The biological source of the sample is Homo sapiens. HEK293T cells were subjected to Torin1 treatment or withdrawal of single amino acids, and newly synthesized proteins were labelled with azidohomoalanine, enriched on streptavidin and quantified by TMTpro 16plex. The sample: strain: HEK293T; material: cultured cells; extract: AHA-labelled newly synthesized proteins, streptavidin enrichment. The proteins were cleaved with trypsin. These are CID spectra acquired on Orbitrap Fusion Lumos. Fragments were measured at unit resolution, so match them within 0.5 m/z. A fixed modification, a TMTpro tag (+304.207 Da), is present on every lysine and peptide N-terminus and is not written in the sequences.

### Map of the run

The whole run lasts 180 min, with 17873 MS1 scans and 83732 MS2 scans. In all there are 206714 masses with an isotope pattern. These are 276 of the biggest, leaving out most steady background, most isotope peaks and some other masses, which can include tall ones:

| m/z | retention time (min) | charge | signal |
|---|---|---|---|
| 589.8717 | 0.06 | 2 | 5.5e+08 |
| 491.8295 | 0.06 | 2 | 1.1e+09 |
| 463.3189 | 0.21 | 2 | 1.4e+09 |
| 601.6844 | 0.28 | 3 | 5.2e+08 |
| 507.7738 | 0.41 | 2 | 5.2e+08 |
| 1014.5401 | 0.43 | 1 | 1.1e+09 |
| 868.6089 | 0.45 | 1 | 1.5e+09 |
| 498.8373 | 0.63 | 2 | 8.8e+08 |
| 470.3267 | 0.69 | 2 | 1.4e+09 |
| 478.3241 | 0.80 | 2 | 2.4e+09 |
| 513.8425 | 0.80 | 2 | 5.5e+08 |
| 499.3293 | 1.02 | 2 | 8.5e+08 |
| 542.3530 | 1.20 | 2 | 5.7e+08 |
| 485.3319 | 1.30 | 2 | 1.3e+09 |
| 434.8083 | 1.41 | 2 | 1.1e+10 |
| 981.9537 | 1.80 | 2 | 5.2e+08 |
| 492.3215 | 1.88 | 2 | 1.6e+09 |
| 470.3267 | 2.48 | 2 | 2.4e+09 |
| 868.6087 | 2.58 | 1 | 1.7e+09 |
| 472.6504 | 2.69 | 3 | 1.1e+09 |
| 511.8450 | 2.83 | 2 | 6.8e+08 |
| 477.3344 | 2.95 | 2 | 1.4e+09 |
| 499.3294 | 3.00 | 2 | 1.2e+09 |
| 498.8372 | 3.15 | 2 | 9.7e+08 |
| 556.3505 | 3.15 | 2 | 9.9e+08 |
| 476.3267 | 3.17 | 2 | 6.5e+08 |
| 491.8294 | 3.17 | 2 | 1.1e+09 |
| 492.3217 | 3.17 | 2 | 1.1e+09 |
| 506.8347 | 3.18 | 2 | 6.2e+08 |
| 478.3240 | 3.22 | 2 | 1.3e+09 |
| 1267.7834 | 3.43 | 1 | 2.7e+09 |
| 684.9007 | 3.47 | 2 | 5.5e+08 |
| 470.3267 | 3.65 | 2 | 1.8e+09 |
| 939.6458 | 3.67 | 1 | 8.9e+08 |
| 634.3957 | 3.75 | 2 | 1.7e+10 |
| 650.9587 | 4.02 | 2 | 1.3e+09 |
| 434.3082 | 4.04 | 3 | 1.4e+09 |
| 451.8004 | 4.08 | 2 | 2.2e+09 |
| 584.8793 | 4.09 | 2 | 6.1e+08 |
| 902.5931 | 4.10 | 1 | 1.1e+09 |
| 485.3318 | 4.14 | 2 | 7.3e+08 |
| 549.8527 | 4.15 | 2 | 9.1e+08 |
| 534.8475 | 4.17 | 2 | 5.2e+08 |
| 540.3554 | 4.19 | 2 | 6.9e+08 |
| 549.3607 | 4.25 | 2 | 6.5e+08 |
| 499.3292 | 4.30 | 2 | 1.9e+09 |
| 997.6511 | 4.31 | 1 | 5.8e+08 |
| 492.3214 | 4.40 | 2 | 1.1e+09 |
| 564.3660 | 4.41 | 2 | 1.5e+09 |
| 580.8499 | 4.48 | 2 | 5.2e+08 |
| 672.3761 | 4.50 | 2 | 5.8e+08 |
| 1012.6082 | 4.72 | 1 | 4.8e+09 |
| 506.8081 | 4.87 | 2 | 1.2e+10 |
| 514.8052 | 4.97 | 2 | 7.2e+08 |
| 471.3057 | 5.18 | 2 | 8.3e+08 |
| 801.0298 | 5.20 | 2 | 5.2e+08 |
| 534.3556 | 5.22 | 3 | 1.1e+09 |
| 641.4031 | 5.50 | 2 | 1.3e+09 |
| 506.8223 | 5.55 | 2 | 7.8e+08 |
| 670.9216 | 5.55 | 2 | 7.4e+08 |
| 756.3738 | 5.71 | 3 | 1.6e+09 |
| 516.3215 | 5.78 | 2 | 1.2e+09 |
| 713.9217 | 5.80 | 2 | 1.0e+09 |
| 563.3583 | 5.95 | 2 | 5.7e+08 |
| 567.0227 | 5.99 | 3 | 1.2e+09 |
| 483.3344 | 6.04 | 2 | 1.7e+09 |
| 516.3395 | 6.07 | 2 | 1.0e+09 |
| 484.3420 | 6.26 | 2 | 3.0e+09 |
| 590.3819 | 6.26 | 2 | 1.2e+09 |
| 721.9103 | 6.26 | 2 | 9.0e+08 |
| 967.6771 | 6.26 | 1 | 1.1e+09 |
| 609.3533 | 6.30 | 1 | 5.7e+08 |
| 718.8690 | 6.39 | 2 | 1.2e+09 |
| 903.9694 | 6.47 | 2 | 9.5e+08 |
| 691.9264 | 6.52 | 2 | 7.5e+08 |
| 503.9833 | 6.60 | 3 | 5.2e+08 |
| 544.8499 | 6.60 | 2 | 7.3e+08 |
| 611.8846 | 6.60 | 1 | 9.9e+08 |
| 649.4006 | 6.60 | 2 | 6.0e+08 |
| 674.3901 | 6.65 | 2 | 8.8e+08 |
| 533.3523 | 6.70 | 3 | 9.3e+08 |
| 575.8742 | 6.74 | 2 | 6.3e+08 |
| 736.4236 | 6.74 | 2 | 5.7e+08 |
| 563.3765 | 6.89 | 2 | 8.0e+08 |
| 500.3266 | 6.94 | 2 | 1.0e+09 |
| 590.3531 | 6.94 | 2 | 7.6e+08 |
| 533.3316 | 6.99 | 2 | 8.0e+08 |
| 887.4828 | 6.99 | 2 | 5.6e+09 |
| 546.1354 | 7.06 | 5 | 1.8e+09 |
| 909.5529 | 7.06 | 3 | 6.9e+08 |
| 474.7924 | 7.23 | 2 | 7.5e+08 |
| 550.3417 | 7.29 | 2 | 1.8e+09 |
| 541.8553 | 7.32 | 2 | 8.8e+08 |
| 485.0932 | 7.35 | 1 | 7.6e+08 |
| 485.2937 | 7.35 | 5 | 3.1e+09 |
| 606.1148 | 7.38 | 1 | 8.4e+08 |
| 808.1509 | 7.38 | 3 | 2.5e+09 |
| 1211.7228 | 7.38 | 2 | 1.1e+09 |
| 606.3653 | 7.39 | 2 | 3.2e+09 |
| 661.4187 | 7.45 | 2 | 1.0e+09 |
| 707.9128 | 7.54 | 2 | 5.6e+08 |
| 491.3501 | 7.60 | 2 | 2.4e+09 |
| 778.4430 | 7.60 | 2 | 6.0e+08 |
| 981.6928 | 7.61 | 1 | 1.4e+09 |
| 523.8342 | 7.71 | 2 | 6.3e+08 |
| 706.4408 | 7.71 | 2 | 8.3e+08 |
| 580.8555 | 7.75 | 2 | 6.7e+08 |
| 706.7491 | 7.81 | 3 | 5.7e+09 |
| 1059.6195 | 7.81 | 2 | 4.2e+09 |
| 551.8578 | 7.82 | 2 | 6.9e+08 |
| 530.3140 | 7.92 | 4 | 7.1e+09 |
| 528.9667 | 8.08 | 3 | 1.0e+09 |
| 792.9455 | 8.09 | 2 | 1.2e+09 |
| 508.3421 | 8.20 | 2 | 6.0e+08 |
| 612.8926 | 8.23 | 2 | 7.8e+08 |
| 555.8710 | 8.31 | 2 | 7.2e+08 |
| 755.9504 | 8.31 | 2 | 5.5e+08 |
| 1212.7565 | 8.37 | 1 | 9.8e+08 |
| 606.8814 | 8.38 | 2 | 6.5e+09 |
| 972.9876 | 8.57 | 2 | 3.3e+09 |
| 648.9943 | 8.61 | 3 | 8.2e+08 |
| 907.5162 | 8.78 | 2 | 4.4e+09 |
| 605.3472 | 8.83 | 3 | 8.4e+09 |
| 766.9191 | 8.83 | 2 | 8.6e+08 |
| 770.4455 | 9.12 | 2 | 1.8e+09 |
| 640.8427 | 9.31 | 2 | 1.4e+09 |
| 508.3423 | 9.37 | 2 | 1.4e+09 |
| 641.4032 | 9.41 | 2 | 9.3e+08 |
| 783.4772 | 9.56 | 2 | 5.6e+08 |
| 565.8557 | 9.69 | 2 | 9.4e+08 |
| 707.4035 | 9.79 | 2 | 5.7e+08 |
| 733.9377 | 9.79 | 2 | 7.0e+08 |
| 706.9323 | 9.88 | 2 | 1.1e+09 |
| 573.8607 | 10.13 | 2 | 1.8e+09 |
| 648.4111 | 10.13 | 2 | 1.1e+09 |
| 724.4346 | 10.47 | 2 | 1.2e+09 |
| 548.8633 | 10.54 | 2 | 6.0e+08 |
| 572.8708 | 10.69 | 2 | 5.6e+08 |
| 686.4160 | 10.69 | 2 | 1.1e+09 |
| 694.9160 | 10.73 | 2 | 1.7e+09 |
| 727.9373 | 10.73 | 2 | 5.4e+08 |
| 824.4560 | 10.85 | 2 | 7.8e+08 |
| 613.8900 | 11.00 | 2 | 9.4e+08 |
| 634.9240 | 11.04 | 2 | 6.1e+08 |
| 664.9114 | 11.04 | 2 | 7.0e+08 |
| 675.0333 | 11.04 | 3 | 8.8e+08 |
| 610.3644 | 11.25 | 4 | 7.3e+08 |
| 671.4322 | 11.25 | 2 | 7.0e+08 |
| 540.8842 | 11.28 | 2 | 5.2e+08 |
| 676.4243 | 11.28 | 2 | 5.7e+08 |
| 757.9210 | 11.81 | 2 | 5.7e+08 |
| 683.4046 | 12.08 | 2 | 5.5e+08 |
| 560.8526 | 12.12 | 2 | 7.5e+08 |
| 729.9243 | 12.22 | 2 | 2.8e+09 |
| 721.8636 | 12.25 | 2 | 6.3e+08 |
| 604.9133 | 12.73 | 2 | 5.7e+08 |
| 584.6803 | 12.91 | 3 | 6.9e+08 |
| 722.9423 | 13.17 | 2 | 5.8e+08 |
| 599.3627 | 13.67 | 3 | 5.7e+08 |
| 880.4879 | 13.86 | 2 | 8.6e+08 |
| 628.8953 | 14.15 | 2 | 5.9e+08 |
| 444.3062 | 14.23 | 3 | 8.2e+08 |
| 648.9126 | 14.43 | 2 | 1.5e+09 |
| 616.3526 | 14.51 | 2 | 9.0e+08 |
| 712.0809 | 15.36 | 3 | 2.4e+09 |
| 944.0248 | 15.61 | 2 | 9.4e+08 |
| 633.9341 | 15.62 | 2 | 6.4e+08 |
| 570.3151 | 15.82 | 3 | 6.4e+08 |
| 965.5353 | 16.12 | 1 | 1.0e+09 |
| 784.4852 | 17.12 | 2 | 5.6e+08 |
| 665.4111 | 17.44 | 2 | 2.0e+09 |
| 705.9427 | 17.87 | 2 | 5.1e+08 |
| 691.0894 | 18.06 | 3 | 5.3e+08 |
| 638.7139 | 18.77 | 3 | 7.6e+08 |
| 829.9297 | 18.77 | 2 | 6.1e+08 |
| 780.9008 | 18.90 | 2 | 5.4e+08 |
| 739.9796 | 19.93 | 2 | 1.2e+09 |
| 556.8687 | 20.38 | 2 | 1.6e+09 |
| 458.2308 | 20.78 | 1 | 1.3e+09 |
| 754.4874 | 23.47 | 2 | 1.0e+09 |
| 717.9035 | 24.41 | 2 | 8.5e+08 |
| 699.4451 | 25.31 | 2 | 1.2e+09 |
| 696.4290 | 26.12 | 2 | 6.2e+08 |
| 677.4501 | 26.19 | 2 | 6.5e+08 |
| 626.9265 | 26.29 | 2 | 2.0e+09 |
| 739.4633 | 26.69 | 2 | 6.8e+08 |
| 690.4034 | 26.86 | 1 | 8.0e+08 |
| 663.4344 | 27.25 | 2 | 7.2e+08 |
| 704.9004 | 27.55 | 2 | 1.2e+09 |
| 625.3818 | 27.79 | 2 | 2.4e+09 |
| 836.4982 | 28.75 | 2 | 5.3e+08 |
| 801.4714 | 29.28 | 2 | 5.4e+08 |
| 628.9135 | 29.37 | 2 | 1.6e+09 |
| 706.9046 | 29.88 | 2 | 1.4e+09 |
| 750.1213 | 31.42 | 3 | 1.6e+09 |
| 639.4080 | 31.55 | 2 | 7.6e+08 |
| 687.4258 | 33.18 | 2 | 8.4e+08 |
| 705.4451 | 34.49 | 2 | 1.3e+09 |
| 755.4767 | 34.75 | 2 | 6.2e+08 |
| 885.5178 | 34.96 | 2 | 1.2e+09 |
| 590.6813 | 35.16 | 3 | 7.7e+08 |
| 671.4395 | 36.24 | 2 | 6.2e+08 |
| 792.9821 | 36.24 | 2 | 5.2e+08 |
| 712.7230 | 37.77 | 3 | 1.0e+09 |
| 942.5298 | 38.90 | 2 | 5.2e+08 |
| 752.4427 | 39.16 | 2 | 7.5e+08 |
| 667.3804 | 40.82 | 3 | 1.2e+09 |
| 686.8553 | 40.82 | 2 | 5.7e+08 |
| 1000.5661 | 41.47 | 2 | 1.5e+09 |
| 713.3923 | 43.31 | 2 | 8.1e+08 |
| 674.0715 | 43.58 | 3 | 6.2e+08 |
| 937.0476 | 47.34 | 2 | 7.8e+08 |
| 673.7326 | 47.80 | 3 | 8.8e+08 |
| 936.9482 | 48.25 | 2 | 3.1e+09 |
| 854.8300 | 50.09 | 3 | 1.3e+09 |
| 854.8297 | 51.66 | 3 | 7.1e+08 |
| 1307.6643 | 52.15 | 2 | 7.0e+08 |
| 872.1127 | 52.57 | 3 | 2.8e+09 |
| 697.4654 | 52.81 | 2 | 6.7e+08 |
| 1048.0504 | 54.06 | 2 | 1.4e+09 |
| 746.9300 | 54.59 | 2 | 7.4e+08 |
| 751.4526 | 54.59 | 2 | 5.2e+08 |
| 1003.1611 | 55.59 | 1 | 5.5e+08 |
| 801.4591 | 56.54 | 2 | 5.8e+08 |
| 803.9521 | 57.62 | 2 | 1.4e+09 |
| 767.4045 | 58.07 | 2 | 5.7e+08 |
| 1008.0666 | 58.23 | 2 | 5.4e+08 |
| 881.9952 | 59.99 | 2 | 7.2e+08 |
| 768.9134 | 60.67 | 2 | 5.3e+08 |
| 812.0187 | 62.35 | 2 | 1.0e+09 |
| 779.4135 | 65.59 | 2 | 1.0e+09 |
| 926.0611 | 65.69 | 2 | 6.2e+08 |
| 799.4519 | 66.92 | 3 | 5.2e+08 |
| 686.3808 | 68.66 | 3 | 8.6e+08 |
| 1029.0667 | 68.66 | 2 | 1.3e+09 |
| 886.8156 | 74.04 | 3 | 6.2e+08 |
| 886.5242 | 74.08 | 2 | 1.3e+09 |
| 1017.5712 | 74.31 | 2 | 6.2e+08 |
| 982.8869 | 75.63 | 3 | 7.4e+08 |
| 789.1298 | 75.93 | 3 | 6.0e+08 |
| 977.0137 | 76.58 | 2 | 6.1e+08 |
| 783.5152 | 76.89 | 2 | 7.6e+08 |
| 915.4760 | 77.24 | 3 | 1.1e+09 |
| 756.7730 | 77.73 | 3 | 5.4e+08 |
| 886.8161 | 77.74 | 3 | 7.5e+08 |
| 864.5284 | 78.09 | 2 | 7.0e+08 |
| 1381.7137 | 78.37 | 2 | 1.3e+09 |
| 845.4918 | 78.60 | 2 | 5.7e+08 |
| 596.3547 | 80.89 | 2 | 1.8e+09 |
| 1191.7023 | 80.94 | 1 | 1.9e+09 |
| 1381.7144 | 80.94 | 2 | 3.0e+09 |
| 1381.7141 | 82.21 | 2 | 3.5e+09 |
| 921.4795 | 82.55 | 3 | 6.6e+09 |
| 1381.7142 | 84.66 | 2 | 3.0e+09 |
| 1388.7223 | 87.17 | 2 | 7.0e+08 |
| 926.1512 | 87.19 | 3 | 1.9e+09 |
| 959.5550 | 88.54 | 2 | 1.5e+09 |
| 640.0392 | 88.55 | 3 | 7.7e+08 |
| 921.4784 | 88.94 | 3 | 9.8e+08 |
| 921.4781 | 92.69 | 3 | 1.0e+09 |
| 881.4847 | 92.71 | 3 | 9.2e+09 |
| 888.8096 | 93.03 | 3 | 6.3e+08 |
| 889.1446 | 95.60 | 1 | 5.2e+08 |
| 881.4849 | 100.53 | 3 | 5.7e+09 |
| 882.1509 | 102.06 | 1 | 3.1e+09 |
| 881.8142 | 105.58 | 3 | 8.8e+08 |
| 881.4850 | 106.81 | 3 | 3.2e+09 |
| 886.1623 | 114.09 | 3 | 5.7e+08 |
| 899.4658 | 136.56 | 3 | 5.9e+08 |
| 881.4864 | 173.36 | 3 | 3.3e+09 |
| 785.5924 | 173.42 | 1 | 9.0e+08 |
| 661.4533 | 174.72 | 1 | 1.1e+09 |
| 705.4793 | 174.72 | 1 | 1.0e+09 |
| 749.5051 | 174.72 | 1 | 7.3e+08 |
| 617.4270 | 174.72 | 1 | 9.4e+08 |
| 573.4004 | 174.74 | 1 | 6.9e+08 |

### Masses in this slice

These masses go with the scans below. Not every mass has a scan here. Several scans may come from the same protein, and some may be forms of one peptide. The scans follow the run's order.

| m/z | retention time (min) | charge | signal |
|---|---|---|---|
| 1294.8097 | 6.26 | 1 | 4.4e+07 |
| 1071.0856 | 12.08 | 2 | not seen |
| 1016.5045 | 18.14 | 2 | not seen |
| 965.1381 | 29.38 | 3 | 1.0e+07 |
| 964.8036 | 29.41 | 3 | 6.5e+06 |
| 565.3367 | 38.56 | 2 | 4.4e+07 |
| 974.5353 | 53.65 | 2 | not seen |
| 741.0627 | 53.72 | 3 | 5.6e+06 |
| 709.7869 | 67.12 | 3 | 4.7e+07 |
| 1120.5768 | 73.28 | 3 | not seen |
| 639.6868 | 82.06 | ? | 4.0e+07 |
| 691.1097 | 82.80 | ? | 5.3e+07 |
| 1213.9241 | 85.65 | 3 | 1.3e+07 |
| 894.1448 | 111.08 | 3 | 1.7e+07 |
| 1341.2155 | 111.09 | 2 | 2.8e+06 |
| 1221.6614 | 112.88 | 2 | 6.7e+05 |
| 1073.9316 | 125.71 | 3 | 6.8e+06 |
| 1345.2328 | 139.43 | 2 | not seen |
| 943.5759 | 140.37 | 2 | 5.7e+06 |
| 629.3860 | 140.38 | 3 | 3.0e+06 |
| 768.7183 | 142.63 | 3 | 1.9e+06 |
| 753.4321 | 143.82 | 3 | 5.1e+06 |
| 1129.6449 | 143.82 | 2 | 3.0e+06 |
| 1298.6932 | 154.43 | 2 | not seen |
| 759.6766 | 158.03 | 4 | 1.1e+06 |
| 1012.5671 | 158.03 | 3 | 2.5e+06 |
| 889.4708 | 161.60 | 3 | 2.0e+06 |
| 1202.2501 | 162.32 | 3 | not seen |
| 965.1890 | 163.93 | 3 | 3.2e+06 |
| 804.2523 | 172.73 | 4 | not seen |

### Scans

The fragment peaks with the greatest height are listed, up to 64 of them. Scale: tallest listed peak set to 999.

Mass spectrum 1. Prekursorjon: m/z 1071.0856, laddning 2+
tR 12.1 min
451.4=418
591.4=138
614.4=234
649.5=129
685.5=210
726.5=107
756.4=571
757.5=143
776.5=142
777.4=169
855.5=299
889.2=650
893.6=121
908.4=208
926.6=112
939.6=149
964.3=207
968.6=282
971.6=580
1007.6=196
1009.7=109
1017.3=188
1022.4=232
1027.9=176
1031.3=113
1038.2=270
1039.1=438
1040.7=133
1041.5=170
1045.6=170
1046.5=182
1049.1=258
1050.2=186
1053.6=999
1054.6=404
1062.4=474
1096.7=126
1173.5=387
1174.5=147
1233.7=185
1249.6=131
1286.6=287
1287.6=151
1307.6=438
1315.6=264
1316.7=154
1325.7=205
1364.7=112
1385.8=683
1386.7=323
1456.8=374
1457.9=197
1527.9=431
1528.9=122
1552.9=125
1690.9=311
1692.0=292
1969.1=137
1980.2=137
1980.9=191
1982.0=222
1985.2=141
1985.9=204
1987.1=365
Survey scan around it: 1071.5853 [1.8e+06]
Match: TNEQMHQLVAAYK
Match confidence: 0.99
Protein: Annexin A6 (ANXA6, P08133)
Fragment matches:
1385.8	b9
756.4	y4
1062.4	precursor-18(2+)
1527.9	b11
451.4	y1
1173.5	b7
1456.8	b10
1386.7	b9 M+1
1690.9	b12
855.5	y5
1692.0	b12 M+1
1286.6	b8
968.6	y6
614.4	y2
685.5	y3
908.4	b5
1457.9	b10 M+1
1233.7	y8
1045.6	b6
777.4	b4
1287.6	b8 M+1
1174.5	b7 M+1
757.5	y4 M+1
649.5	b3
1096.7	y7
1528.9	b11 M+1
1364.7	y9

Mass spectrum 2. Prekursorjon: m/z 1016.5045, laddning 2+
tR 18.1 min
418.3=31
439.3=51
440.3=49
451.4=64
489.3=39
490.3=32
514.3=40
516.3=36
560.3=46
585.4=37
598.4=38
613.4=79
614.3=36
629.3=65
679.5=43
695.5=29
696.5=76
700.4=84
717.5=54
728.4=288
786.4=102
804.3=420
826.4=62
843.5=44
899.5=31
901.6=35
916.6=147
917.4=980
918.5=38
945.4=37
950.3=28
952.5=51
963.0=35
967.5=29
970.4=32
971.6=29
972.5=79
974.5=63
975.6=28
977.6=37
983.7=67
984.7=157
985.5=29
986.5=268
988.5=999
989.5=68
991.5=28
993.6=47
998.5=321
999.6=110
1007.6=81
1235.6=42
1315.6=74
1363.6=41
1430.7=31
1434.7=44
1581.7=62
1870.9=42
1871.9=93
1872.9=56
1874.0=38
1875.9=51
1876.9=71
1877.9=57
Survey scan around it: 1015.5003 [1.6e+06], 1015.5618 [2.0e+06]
Match: PAEDMEEEQAFK
Match confidence: 0.75
Protein: Heterogeneous nuclear ribonucleoprotein K (HNRNPK, P61978), if the peptide is right
Fragment matches:
700.4	b4-17
1007.6	precursor-18(2+)
1315.6	y8
451.4	y1
1581.7	b11
717.5	b4
1434.7	b10
1235.6	b8
1363.6	b9
598.4	y2
977.6	b6
1430.7	y9

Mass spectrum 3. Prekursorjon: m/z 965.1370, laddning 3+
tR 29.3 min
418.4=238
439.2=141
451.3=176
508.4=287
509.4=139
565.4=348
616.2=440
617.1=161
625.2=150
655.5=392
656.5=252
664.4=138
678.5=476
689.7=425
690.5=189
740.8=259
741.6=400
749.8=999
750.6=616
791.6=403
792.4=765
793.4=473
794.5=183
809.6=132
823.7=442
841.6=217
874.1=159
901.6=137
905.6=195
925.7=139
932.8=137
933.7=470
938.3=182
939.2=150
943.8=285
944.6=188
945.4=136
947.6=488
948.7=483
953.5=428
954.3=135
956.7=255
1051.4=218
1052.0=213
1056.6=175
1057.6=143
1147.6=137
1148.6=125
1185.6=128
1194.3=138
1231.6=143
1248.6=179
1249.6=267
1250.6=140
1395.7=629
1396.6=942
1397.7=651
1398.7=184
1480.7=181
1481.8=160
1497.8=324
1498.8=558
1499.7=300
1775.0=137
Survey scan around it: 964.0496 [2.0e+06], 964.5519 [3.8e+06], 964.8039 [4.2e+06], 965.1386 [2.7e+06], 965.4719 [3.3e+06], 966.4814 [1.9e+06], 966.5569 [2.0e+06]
Match: ETEQPEETFPNTETN[Deamidated]GEFGK
Match confidence: 0.90
Also possible: ETEQPEETFPN[Deamidated]TETNGEFGK (prob. 0.05)
Protein: Heterogeneous nuclear ribonucleoprotein K (HNRNPK, P61978)
Fragment matches (top candidate):
749.8	y11(2+)
792.4	b4
1395.7	b9
1498.8	y11
793.4	b4 M+1
823.7	y12(2+)
655.5	y3
1499.7	y11 M+1
508.4	y2
1051.4	y16(2+)
841.6	y5
938.3	y14(2+)
1480.7	y11-18
1248.6	b8
451.3	y1
1481.8	y11-18 M+1
874.1	y13(2+)
1057.6	y7
1231.6	b8-17
664.4	b3
1147.6	b7
1148.6	b7 M+1

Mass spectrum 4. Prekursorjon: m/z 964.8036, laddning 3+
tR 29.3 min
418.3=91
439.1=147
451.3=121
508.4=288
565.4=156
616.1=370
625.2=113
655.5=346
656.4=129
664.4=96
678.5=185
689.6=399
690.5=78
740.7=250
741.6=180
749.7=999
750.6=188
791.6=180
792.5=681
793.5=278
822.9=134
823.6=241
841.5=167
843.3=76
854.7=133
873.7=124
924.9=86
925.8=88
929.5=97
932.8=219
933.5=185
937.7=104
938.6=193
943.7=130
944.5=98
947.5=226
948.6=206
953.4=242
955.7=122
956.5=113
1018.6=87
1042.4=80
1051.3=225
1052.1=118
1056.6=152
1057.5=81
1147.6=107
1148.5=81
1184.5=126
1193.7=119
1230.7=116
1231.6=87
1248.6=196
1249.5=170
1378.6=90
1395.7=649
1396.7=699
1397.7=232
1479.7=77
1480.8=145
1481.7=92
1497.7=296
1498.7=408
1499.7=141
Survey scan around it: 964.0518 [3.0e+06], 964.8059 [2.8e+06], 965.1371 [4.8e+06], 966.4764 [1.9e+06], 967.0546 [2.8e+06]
Against scan 3, this peptide measures about 1.00 Da lighter. Shared peaks include that scan's b9, y1, y2, y3, y5, y11(2+), y13(2+) and y16(2+).
Match: ETEQPEETFPNTETNGEFGK
Match confidence: 0.99
Protein: Heterogeneous nuclear ribonucleoprotein K (HNRNPK, P61978)
Fragment matches:
749.7	y11(2+)
1396.7	b9 M+1
792.5	b4
1395.7	b9
655.5	y3
1497.7	y11
508.4	y2
793.5	b4 M+1
1051.3	y16(2+)
1248.6	b8
1249.5	b8 M+1
841.5	y5
1056.6	y7
1480.8	y11-17
822.9	y12(2+)
854.7	b12(2+)
656.4	y3 M+1
873.7	y13(2+)
955.7	y6
451.3	y1
1147.6	b7
664.4	b3
1481.7	y11-17 M+1
1018.6	b6
1057.5	y7 M+1
1148.5	b7 M+1
1479.7	y11-18

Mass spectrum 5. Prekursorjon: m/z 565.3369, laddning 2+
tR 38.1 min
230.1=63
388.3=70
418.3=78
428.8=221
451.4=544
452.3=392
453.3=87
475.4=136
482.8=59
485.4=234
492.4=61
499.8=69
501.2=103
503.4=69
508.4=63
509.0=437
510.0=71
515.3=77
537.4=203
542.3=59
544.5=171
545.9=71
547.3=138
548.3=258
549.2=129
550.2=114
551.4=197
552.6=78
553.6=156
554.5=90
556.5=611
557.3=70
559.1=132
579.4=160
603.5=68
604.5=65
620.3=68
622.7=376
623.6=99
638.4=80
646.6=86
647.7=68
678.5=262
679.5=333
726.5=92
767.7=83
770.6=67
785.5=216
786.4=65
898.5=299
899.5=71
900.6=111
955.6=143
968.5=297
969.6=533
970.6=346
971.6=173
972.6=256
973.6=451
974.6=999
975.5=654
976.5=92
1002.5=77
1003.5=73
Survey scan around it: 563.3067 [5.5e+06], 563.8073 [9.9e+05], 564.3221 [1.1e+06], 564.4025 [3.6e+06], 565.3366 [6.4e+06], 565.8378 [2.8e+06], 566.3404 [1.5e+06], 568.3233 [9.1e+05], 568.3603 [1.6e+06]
Match: FVSFLGR
Match confidence: 0.99
Protein: Importin subunit alpha-1 (KPNA2, P52292)
Fragment matches:
556.5	precursor-18(2+)
898.5	b5
678.5	y6
785.5	b4
551.4	b2
579.4	y5
955.6	b6
638.4	b3
899.5	b5 M+1
620.3	b3-18
786.4	b4 M+1
492.4	y4

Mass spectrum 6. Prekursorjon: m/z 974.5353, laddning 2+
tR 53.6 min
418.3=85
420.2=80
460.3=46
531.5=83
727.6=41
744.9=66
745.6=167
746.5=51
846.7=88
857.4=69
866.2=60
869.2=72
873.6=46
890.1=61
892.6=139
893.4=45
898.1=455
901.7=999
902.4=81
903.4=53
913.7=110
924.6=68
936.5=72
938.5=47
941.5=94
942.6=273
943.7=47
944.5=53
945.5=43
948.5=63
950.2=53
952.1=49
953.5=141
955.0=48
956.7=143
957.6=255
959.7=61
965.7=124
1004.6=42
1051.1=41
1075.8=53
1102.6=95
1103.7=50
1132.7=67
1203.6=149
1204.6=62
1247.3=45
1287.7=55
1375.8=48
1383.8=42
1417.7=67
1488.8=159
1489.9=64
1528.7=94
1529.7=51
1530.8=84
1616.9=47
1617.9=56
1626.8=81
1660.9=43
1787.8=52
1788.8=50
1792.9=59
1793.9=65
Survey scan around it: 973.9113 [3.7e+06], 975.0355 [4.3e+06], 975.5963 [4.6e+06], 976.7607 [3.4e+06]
Match: IITITGTQDQIQNAQ
Match confidence: 0.99
Protein: Heterogeneous nuclear ribonucleoprotein K (HNRNPK, P61978)
Fragment matches:
745.6	b4
1488.8	b11
1203.6	y11
965.7	precursor-18(2+)
1102.6	y10
846.7	b5
418.3	b1
1530.8	y14
531.5	b2
1132.7	b8
1417.7	y13
1489.9	b11 M+1
1204.6	y11 M+1
1617.9	b12 M+1
944.5	y8
746.5	b4 M+1
1103.7	y10 M+1
1375.8	b10
1616.9	b12
460.3	y4
1004.6	b7
727.6	b4-18

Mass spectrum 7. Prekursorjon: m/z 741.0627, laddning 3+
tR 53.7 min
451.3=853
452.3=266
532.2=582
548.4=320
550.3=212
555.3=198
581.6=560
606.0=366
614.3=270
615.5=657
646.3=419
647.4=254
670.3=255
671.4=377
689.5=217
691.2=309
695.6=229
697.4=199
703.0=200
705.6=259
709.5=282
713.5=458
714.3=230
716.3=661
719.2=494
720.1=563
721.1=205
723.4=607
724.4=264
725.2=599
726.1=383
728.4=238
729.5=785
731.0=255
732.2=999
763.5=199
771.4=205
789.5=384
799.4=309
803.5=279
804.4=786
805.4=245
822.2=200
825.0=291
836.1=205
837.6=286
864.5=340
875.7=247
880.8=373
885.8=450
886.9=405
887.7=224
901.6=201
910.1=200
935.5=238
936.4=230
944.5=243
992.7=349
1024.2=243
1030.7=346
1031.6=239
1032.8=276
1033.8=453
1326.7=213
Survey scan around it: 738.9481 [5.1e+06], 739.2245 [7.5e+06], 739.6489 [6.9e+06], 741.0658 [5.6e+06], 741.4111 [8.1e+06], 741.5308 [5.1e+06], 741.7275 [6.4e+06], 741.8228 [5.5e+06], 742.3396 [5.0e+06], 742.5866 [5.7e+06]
Match: IATEDDLVEMQGYK as its M+1 isotope
Match confidence: 0.80
Protein: Mitofusin-1 (MFN1, Q8IWA4), if the peptide is right
Fragment matches:
451.3	y1
804.4	b12(2+)
532.2	b7(2+)
581.6	b8(2+)
885.8	b13(2+)
671.4	y3
799.4	y4
614.3	y2
452.3	y1 M+1

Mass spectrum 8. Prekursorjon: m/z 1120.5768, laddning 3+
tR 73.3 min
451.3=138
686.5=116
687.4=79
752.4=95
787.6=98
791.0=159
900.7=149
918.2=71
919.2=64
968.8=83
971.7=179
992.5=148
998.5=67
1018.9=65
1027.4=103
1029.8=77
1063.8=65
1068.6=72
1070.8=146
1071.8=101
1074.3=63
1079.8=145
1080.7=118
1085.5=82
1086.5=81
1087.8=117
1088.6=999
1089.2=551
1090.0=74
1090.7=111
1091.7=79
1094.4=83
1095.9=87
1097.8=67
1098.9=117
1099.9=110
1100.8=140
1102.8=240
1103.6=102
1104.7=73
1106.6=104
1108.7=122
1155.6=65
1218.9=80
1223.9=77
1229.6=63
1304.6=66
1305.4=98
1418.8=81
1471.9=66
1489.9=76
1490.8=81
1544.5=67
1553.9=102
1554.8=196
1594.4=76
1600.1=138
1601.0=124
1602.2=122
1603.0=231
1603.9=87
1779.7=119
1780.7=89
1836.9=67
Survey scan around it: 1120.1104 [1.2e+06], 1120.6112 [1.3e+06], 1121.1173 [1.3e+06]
Match: LTLTQMVGKPEELEEEGDVEEGYR
Match confidence: 0.90
Protein: DNA repair endonuclease XPF (ERCC4, Q92889)
Fragment matches:
1089.2	b14(2+)
791.0	b9(2+)
992.5	b6
1779.7	y15
1106.6	y16(2+)
1553.9	y13
752.4	y6
1780.7	y15 M+1
968.8	b12(2+)
1418.8	b20(2+)
1218.9	b16(2+)
1471.9	y23(2+)
1304.6	b18(2+)
1063.8	a7

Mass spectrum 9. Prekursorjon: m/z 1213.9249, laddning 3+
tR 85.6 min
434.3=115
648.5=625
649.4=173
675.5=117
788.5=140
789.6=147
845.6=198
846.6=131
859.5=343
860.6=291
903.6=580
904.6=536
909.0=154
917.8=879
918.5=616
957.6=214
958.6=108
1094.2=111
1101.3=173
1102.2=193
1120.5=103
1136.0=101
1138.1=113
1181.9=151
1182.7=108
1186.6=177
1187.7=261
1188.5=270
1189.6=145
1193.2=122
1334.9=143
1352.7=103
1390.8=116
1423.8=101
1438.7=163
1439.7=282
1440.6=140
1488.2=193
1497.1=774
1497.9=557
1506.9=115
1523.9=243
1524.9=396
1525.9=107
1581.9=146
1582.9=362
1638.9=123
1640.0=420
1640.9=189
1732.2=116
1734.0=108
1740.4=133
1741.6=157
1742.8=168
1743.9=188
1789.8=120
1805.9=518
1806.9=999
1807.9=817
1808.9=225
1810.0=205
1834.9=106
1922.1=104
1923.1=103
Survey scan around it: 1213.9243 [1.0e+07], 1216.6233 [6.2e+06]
Match: EVDPLVYNMSHEDPGNVSYSEIGGLSEQ[Deamidated]IR
Match confidence: 0.40
Also possible: EVDPLVYN[Deamidated]MSHEDPGNVSYSEIGGLSEQIR (prob. 0.25); EVDPLVYNMSHEDPGNVSYSEIGGLSEQIR as its M+1 isotope (prob. 0.05)
Protein: 26S proteasome regulatory subunit 10B (PSMC6, P62333), if the peptide is right
Fragment matches (top candidate):
1806.9	y17
917.8	b13(2+)
1807.9	y17 M+1
1497.1	y27(2+)
648.5	b3
1805.9	a13
1439.7	y13
957.6	b6
1101.3	b17(2+)
649.4	b3 M+1
1438.7	b24-18(2+)
1440.6	y13 M+1
1390.8	b22(2+)
434.3	b1
1138.1	y21(2+)
958.6	b6 M+1
1922.1	y18
1352.7	y12
1923.1	y18 M+1
1120.5	b7

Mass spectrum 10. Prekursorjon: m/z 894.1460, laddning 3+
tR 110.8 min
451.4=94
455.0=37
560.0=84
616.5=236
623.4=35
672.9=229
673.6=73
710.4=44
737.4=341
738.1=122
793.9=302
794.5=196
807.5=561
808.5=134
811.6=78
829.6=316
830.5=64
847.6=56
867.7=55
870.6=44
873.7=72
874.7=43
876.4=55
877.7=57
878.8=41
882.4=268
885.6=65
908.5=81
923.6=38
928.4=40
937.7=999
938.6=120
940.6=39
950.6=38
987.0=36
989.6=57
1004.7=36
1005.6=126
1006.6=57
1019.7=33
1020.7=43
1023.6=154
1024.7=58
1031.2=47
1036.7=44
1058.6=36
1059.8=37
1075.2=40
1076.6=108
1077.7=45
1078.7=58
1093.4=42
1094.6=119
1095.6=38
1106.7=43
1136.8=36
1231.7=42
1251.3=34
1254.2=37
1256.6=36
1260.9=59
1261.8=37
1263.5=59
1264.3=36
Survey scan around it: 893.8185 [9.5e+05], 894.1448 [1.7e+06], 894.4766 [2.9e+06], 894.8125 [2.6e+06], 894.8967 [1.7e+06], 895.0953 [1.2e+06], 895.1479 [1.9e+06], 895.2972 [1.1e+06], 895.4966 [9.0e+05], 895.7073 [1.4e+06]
Match: EDAQVAAEILEIADTPSGDK
Match confidence: 0.99
Protein: Annexin A6 (ANXA6, P08133)
Fragment matches:
937.7	b15(2+)
807.5	y5
737.4	b11(2+)
829.6	b13(2+)
793.9	b12(2+)
882.4	y14(2+)
616.5	b9(2+)
672.9	b10(2+)
1023.6	y7
808.5	y5 M+1
1005.6	y7-18
1094.6	y8
1076.6	y8-18
451.4	y1
560.0	b8(2+)
908.5	y6
1024.7	y7 M+1
989.6	b7
847.6	b5
1031.2	y17(2+)
1077.7	y8-18 M+1
710.4	y4
1231.7	b9
1095.6	y8 M+1
623.4	y3

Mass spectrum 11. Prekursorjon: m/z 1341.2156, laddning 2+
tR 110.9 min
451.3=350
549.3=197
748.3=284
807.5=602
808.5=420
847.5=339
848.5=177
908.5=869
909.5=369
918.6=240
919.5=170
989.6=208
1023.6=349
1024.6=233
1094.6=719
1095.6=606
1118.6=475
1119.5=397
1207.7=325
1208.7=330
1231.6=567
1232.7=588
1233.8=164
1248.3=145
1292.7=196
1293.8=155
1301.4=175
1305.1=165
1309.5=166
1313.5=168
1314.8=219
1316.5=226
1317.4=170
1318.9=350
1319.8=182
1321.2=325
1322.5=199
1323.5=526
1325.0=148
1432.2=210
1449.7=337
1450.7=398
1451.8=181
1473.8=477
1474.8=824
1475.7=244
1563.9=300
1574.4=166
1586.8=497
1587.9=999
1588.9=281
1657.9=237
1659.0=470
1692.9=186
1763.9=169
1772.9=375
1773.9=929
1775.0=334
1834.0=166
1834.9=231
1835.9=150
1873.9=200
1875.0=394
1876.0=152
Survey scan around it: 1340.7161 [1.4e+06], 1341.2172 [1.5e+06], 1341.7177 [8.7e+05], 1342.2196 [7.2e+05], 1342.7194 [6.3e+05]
Match: EDAQVAAEILEIADTPSGDK as its M+1 isotope
Match confidence: 0.99
Protein: Annexin A6 (ANXA6, P08133)
Fragment matches:
908.5	y6
1094.6	y8
1095.6	y8 M+1
807.5	y5
1231.6	b9
1586.8	b12
1473.8	b11
1118.6	b8
1119.5	b8 M+1
1772.9	b14
909.5	y6 M+1
451.3	y1
1023.6	y7
847.5	b5
1449.7	y11
1207.7	y9
748.3	b4
918.6	b6
1657.9	b13
1024.6	y7 M+1
1834.9	y15 M+1
989.6	b7
1873.9	b15
549.3	b2
848.5	b5 M+1
919.5	b6 M+1
1834.0	y15

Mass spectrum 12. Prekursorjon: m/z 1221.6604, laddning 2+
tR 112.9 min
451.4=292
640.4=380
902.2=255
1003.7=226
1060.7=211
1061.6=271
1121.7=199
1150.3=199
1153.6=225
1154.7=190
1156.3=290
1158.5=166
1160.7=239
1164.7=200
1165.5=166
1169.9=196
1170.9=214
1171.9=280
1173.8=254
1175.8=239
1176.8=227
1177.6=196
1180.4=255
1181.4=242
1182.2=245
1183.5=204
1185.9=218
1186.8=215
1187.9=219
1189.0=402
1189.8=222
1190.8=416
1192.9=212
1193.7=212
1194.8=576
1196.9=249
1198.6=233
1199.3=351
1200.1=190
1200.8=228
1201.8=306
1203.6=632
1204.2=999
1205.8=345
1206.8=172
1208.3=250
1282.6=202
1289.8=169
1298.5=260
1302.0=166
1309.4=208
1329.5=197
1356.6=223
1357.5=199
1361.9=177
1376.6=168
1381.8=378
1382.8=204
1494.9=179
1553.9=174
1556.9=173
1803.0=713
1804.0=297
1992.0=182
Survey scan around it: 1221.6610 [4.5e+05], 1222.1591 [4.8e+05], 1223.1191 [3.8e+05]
Match: MGFPPNIVESAAENMVK
Match confidence: 0.90
Protein: Succinate--CoA ligase [ADP-forming] subunit beta, mitochondrial (SUCLA2, Q9P2R7)
Fragment matches:
1803.0	y14
640.4	b3
1381.8	y10
1804.0	y14 M+1
451.4	y1
1061.6	b7
902.2	y14(2+)
1160.7	b8
1153.6	y8
1382.8	y10 M+1
1282.6	y9
1154.7	y8 M+1
1992.0	b16
1494.9	y11
1289.8	b9
1376.6	b10

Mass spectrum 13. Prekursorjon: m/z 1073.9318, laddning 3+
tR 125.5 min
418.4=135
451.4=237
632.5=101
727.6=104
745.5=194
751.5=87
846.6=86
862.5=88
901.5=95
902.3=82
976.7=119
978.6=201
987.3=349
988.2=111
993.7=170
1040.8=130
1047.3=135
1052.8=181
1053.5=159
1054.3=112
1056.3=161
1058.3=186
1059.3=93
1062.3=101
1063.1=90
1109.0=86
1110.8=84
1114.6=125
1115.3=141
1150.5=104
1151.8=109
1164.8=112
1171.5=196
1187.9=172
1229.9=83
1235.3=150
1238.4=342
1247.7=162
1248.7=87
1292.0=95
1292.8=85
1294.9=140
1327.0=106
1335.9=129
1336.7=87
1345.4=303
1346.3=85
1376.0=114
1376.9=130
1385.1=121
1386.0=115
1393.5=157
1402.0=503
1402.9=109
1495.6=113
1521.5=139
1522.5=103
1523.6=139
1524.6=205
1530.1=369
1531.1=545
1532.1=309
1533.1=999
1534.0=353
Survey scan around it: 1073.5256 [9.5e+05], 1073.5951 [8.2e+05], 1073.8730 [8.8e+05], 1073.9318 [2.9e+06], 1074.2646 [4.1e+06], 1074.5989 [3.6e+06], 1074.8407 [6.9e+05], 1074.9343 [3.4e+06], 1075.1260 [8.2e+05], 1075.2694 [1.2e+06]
Match: unidentified

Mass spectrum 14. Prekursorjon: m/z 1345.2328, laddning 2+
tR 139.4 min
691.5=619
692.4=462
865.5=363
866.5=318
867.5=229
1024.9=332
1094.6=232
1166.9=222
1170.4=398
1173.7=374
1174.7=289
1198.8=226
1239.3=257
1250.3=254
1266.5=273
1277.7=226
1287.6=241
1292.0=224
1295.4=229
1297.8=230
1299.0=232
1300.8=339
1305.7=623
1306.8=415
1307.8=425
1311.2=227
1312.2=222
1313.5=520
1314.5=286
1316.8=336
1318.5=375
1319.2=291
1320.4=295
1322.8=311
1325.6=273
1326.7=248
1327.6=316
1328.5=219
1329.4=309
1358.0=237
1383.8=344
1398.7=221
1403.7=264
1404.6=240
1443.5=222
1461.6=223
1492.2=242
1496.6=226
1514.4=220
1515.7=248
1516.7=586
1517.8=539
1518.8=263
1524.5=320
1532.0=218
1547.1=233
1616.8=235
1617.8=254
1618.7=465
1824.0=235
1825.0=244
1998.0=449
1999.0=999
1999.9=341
Match: ETGVPGLLTPLPDLDGVYELER as its M+2 isotope
Match confidence: 0.60
Also possible: MSIMSYNGGAVMAMKGK as its M+1 isotope (prob. 0.10)
Protein: 2-(3-amino-3-carboxypropyl)histidine synthase subunit 2 (DPH2, Q9BQC3), if the peptide is right
Fragment matches (top candidate):
1305.7	y11
691.5	b4
1306.8	y11 M+1
865.5	y7
1617.8	y14 M+1
1515.7	y13
1287.6	y11-18
1616.8	y14

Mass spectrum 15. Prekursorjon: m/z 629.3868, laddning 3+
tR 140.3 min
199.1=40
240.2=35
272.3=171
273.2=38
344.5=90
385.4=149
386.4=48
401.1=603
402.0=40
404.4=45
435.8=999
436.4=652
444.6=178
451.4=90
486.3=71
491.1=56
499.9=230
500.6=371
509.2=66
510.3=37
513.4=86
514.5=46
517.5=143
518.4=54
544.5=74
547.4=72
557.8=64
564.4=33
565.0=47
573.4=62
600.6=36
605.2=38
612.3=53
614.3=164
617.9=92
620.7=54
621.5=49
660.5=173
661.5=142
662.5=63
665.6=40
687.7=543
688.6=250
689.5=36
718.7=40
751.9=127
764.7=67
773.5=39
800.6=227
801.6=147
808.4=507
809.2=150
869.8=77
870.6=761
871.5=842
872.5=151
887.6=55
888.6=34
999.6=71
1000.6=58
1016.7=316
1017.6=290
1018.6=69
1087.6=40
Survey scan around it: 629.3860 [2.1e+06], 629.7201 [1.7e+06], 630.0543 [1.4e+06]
Match: VLLGLSEPIFQLPR
Match confidence: 0.99
Protein: Mitofusin-1 (MFN1, Q8IWA4)
Fragment matches:
435.8	y7(2+)
870.6	y7
401.1	b5(2+)
687.7	b10(2+)
808.4	b12(2+)
500.6	y8(2+)
1016.7	b7
499.9	b7-18(2+)
800.6	b5
444.6	b6(2+)
660.5	y5
272.3	y2
614.3	b9(2+)
385.4	y3
801.6	b5 M+1
517.5	b2
751.9	b11(2+)
344.5	b4(2+)
513.4	y4
999.6	y8
1000.6	y8 M+1
887.6	b6
518.4	b2 M+1
386.4	y3 M+1
404.4	b1
773.5	y6
600.6	y10(2+)
888.6	b6 M+1

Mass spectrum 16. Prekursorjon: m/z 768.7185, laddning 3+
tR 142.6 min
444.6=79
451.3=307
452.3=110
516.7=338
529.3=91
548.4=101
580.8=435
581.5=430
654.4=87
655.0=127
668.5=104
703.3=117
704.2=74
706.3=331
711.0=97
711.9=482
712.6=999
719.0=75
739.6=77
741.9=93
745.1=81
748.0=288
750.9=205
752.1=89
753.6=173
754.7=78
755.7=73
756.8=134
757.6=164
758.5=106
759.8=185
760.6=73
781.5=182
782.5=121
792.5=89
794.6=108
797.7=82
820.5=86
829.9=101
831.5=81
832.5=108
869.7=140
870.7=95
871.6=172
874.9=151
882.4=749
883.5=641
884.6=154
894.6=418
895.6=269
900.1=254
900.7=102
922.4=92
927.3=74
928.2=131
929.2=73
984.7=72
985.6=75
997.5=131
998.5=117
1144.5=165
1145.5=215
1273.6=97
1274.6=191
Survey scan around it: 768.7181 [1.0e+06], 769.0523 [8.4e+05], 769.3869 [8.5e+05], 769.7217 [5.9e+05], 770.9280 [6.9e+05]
Match: FESIIHEFDPWFNYR
Match confidence: 0.99
Protein: Dolichyl-diphosphooligosaccharide--protein glycosyltransferase subunit STT3B (STT3B, Q8TCJ2)
Fragment matches:
882.4	y6
711.9	b9(2+)
580.8	b7(2+)
894.6	b5
516.7	b6(2+)
706.3	y10(2+)
895.6	b5 M+1
781.5	b4
1144.5	y8
997.5	y7
668.5	b3
1273.6	y9
654.4	b8(2+)

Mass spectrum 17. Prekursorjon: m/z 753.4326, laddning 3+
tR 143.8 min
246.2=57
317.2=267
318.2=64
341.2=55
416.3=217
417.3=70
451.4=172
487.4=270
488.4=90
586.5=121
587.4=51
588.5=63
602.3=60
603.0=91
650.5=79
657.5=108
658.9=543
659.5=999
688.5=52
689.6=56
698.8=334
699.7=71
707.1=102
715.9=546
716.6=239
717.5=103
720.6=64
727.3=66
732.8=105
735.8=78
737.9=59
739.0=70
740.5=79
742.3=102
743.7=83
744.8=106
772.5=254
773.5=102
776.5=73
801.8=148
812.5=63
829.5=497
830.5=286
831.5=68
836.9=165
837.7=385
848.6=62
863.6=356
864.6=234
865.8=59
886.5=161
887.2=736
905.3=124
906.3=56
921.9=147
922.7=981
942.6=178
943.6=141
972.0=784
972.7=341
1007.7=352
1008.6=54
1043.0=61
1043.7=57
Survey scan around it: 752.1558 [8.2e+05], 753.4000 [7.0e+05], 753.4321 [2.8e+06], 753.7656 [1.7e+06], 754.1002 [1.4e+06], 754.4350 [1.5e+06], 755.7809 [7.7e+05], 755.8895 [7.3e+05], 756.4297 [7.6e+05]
Match: VALQFPDQLLGDAVAVAAR
Match confidence: 0.99
Protein: 2-(3-amino-3-carboxypropyl)histidine synthase subunit 2 (DPH2, Q9BQC3)
Fragment matches:
972.0	b16(2+)
715.9	b10(2+)
658.9	b9(2+)
829.5	y9
863.6	b5
698.8	y14(2+)
830.5	y9 M+1
487.4	y5
317.2	y3
772.5	y8
864.6	b5 M+1
416.3	y4
942.6	y10
836.9	b13(2+)
886.5	b14(2+)
801.8	b12(2+)
921.9	b15(2+)
586.5	y6
657.5	y7
773.5	y8 M+1
488.4	y5 M+1
417.3	y4 M+1
588.5	b3
812.5	y9-17
246.2	y2
688.5	a4
587.4	y6 M+1

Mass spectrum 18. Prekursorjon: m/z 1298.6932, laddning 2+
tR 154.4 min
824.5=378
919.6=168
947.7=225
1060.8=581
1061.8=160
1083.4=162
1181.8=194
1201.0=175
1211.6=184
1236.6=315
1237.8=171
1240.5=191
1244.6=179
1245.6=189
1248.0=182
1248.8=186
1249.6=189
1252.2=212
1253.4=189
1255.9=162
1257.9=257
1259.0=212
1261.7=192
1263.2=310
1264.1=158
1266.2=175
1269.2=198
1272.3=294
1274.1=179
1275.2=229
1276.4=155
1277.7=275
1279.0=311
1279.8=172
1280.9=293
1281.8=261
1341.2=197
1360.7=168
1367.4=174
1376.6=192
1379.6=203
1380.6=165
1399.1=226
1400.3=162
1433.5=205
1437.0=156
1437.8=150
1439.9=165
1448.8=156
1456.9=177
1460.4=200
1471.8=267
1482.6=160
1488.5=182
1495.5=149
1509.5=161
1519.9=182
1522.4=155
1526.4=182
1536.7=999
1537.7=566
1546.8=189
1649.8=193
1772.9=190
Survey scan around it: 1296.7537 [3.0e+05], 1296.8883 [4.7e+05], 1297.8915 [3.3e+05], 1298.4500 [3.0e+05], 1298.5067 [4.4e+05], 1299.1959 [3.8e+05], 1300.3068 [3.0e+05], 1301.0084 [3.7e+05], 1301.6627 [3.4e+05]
Match: ILTNSNLPEEELDFFEILR
Match confidence: 0.90
Protein: CCR4-NOT transcription complex subunit 7 (CNOT7, Q9UIV1)
Fragment matches:
1536.7	y12
1060.8	b7
1537.7	y12 M+1
824.5	y6
947.7	b6
1181.8	y9
1649.8	y13
1772.9	b13
919.6	a6
1439.9	y11
1061.8	b7 M+1

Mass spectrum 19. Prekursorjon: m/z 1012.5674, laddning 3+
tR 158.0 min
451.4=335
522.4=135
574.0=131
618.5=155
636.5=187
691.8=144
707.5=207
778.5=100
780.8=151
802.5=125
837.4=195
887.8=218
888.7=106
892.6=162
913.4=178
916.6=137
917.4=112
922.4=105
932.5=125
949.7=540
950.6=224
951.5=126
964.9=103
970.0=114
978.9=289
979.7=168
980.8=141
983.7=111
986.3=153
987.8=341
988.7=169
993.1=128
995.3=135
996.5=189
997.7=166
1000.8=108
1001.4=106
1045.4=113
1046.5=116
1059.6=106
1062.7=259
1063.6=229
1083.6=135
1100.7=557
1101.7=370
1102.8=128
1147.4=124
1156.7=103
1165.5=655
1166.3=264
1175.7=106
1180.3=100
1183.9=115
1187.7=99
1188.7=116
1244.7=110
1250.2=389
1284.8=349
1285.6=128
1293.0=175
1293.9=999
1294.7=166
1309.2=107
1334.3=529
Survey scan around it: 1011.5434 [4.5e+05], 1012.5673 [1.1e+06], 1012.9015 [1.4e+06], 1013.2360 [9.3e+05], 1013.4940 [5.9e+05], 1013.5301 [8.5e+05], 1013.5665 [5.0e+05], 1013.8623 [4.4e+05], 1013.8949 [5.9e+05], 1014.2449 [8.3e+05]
Match: NIAELAALSQDELTSILGNAANAK
Match confidence: 0.99
Protein: DNA repair endonuclease XPF (ERCC4, Q92889)
Fragment matches:
1165.5	b20(2+)
1100.7	b8
949.7	y7
1101.7	b8 M+1
987.8	b16(2+)
451.4	y1
1062.7	y8
950.6	y7 M+1
887.8	b14(2+)
707.5	y4
636.5	y3
892.6	y6
618.5	y3-18
780.8	b12(2+)
916.6	b6
522.4	y2
1175.7	y9
778.5	y5
1187.7	b9

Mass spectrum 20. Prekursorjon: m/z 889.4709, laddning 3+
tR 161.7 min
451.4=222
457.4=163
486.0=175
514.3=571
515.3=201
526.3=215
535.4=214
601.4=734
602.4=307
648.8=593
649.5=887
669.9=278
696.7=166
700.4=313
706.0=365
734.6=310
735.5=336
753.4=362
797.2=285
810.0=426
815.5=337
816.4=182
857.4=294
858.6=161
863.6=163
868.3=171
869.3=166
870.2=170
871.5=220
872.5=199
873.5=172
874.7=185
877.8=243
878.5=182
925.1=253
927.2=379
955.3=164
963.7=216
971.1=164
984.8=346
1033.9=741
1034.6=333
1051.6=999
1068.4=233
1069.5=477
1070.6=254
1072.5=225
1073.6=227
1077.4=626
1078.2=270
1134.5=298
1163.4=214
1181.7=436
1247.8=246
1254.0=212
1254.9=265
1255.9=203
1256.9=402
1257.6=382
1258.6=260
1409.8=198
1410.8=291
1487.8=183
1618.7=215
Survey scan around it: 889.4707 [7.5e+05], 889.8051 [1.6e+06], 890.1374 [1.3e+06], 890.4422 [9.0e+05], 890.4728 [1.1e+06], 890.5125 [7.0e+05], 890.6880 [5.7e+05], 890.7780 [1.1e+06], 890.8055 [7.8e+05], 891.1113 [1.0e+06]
Match: FSGNFLVNLLGQWADVSGGGPAR
Match confidence: 0.90
Protein: Protein transport protein Sec61 subunit alpha isoform 2 (SEC61A2, Q9H9S3)
Fragment matches:
1051.6	b7-18
1033.9	b16(2+)
601.4	y7
1077.4	b17(2+)
514.3	y6
1069.5	b7
1257.6	y13
815.5	y9
700.4	y8
602.4	y7 M+1
1134.5	b19(2+)
857.4	b5
1258.6	y13 M+1
1070.6	b7 M+1
1072.5	y11
535.4	b7(2+)
515.3	y6 M+1
1409.8	b10
816.4	y9 M+1
486.0	b6(2+)
457.4	y5
858.6	b5 M+1

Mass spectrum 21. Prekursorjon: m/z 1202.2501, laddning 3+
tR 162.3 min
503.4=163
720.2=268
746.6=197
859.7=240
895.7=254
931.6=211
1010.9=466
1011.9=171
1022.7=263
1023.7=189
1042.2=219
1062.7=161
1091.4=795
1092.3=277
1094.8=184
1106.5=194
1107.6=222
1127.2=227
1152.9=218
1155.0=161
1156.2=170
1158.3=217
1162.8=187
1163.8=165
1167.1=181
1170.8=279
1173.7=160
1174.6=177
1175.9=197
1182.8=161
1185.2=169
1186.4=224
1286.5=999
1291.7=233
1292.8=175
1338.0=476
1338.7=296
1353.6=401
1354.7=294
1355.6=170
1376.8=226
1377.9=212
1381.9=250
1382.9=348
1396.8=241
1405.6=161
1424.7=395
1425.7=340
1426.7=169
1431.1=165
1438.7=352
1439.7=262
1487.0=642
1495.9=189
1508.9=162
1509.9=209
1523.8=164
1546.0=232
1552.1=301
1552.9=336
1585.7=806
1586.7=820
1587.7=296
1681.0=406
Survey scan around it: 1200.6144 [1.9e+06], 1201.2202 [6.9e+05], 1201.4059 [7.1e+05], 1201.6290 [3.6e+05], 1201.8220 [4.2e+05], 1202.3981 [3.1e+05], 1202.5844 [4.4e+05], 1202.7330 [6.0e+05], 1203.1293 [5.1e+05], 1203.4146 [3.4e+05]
Match: LSGGDDDAAGQFFPEAAQVAYQMWELSAVAR
Match confidence: 0.90
Protein: Annexin A6 (ANXA6, P08133)
Fragment matches:
1586.7	b13 M+1
1585.7	b13
1091.4	b19(2+)
1338.0	b23(2+)
1010.9	y18(2+)
1353.6	y11
1424.7	y12
1438.7	b12
1425.7	y12 M+1
1552.1	b26(2+)
1354.7	y11 M+1
1439.7	b12 M+1
1291.7	b11
931.6	y8
1106.5	b9
1292.8	b11 M+1
1431.1	b24(2+)
1523.8	y13
503.4	y5
1062.7	y9

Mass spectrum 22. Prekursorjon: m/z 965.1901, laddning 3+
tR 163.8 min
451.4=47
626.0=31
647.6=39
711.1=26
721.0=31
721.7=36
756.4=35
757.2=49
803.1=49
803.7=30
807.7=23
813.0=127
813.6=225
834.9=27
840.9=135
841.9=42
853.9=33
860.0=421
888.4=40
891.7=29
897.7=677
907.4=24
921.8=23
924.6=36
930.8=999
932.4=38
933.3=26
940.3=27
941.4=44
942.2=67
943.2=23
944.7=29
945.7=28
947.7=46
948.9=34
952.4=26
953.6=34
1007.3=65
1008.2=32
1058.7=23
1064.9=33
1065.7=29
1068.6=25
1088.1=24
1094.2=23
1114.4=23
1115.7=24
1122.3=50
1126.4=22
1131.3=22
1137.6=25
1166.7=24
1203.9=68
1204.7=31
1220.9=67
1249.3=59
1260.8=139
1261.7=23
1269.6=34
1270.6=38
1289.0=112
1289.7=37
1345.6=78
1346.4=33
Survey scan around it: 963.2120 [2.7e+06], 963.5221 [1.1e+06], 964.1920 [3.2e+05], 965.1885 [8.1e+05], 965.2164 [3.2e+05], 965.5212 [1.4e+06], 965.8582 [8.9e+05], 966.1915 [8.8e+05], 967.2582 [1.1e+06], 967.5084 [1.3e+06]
Match: VDKNDIFAIGSLMDDYLGLVS
Match confidence: 0.90
Protein: DNA-directed RNA polymerase II subunit RPB7 (POLR2G, P62487)
Fragment matches:
813.0	b9(2+)
1289.0	b18(2+)
1122.3	b15(2+)
1269.6	y12

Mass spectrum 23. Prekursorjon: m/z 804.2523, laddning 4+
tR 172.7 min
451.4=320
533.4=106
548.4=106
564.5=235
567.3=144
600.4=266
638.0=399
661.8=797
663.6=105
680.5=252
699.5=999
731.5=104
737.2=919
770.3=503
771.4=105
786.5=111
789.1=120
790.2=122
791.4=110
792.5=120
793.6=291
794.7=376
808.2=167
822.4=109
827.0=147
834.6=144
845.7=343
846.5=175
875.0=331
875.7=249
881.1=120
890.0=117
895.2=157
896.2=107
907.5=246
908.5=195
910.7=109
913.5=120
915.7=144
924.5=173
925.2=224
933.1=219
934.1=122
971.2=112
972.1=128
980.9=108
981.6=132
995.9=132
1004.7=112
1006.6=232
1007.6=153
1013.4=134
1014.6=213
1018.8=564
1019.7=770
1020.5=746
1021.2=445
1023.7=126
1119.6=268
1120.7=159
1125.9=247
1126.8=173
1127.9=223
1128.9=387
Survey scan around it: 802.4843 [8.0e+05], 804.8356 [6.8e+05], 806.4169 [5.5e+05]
Match: LITSDKKVLAILVNIFGGIMR
Match confidence: 0.85
Protein: Succinate--CoA ligase [ADP-forming] subunit beta, mitochondrial (SUCLA2, Q9P2R7)
Fragment matches:
699.5	b11(3+)
737.2	b12(3+)
661.8	b10(3+)
770.3	b13(3+)
845.7	b15(3+)
793.6	y7
1119.6	y10
680.5	y6
907.5	y8
1006.6	y9
1120.7	y10 M+1
1007.6	y9 M+1
834.6	b5
533.4	y5

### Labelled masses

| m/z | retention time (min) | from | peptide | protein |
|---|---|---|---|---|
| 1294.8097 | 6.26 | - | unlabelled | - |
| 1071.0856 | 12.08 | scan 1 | TNEQMHQLVAAYK | ANXA6 |
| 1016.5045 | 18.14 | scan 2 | PAEDMEEEQAFK (uncertain) | HNRNPK, if the peptide is right |
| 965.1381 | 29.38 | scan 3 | ETEQPEETFPNTETN[Deamidated]GEFGK (site uncertain) | HNRNPK |
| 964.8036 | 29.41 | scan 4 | ETEQPEETFPNTETNGEFGK | HNRNPK |
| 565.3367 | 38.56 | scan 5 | FVSFLGR | KPNA2 |
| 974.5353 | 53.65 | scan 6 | IITITGTQDQIQNAQ | HNRNPK |
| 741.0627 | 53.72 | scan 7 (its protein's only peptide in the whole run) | IATEDDLVEMQGYK as its M+1 isotope (uncertain) | MFN1, if the peptide is right (rests on one peptide) |
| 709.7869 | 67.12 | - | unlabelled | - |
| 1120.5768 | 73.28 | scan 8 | LTLTQMVGKPEELEEEGDVEEGYR | ERCC4 |
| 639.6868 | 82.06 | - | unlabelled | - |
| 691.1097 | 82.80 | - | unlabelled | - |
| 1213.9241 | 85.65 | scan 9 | EVDPLVYNMSHEDPGNVSYSEIGGLSEQ[Deamidated]IR (only a guess) | PSMC6, if the peptide is right |
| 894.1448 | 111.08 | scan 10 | EDAQVAAEILEIADTPSGDK | ANXA6 |
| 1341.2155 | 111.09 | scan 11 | EDAQVAAEILEIADTPSGDK as its M+1 isotope | ANXA6 |
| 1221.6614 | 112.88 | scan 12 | MGFPPNIVESAAENMVK | SUCLA2 |
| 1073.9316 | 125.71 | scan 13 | unlabelled | - |
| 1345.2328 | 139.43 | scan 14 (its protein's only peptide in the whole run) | ETGVPGLLTPLPDLDGVYELER as its M+2 isotope (uncertain) | DPH2, if the peptide is right (rests on one peptide) |
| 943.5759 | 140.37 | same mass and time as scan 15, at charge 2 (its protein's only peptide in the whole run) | VLLGLSEPIFQLPR | MFN1 (rests on one peptide) |
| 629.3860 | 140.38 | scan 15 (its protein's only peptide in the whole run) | VLLGLSEPIFQLPR | MFN1 (rests on one peptide) |
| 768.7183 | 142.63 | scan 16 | FESIIHEFDPWFNYR | STT3B |
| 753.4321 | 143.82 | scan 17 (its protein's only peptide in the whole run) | VALQFPDQLLGDAVAVAAR | DPH2 (rests on one peptide) |
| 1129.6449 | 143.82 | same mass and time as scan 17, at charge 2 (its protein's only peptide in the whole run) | VALQFPDQLLGDAVAVAAR | DPH2 (rests on one peptide) |
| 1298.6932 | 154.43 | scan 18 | ILTNSNLPEEELDFFEILR | CNOT7 |
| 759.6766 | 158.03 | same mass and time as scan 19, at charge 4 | NIAELAALSQDELTSILGNAANAK | ERCC4 |
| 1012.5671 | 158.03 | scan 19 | NIAELAALSQDELTSILGNAANAK | ERCC4 |
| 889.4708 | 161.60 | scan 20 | FSGNFLVNLLGQWADVSGGGPAR | SEC61A2 |
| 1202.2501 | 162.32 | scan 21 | LSGGDDDAAGQFFPEAAQVAYQMWELSAVAR | ANXA6 |
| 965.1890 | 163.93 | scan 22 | VDKNDIFAIGSLMDDYLGLVS | POLR2G |
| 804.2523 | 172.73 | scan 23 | LITSDKKVLAILVNIFGGIMR | SUCLA2 |

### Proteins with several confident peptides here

- Scans 1, 10, 11 and 21: 3 peptides of Annexin A6 (ANXA6, P08133). These scans cover residues 123-135, 320-350 and 521-540 of its 673 residues.
- Scans 3, 4 and 6: 2 peptides of Heterogeneous nuclear ribonucleoprotein K (HNRNPK, P61978). These scans cover residues 2-21 and 434-448 of its 463 residues. Scan 2 may belong here too.
- Scans 8 and 19: 2 peptides of DNA repair endonuclease XPF (ERCC4, Q92889). These scans cover residues 492-515 and 872-895 of its 916 residues.
- Scans 12 and 23: 2 peptides of Succinate--CoA ligase [ADP-forming] subunit beta, mitochondrial (SUCLA2, Q9P2R7). These scans cover residues 226-242 and 363-383 of its 463 residues.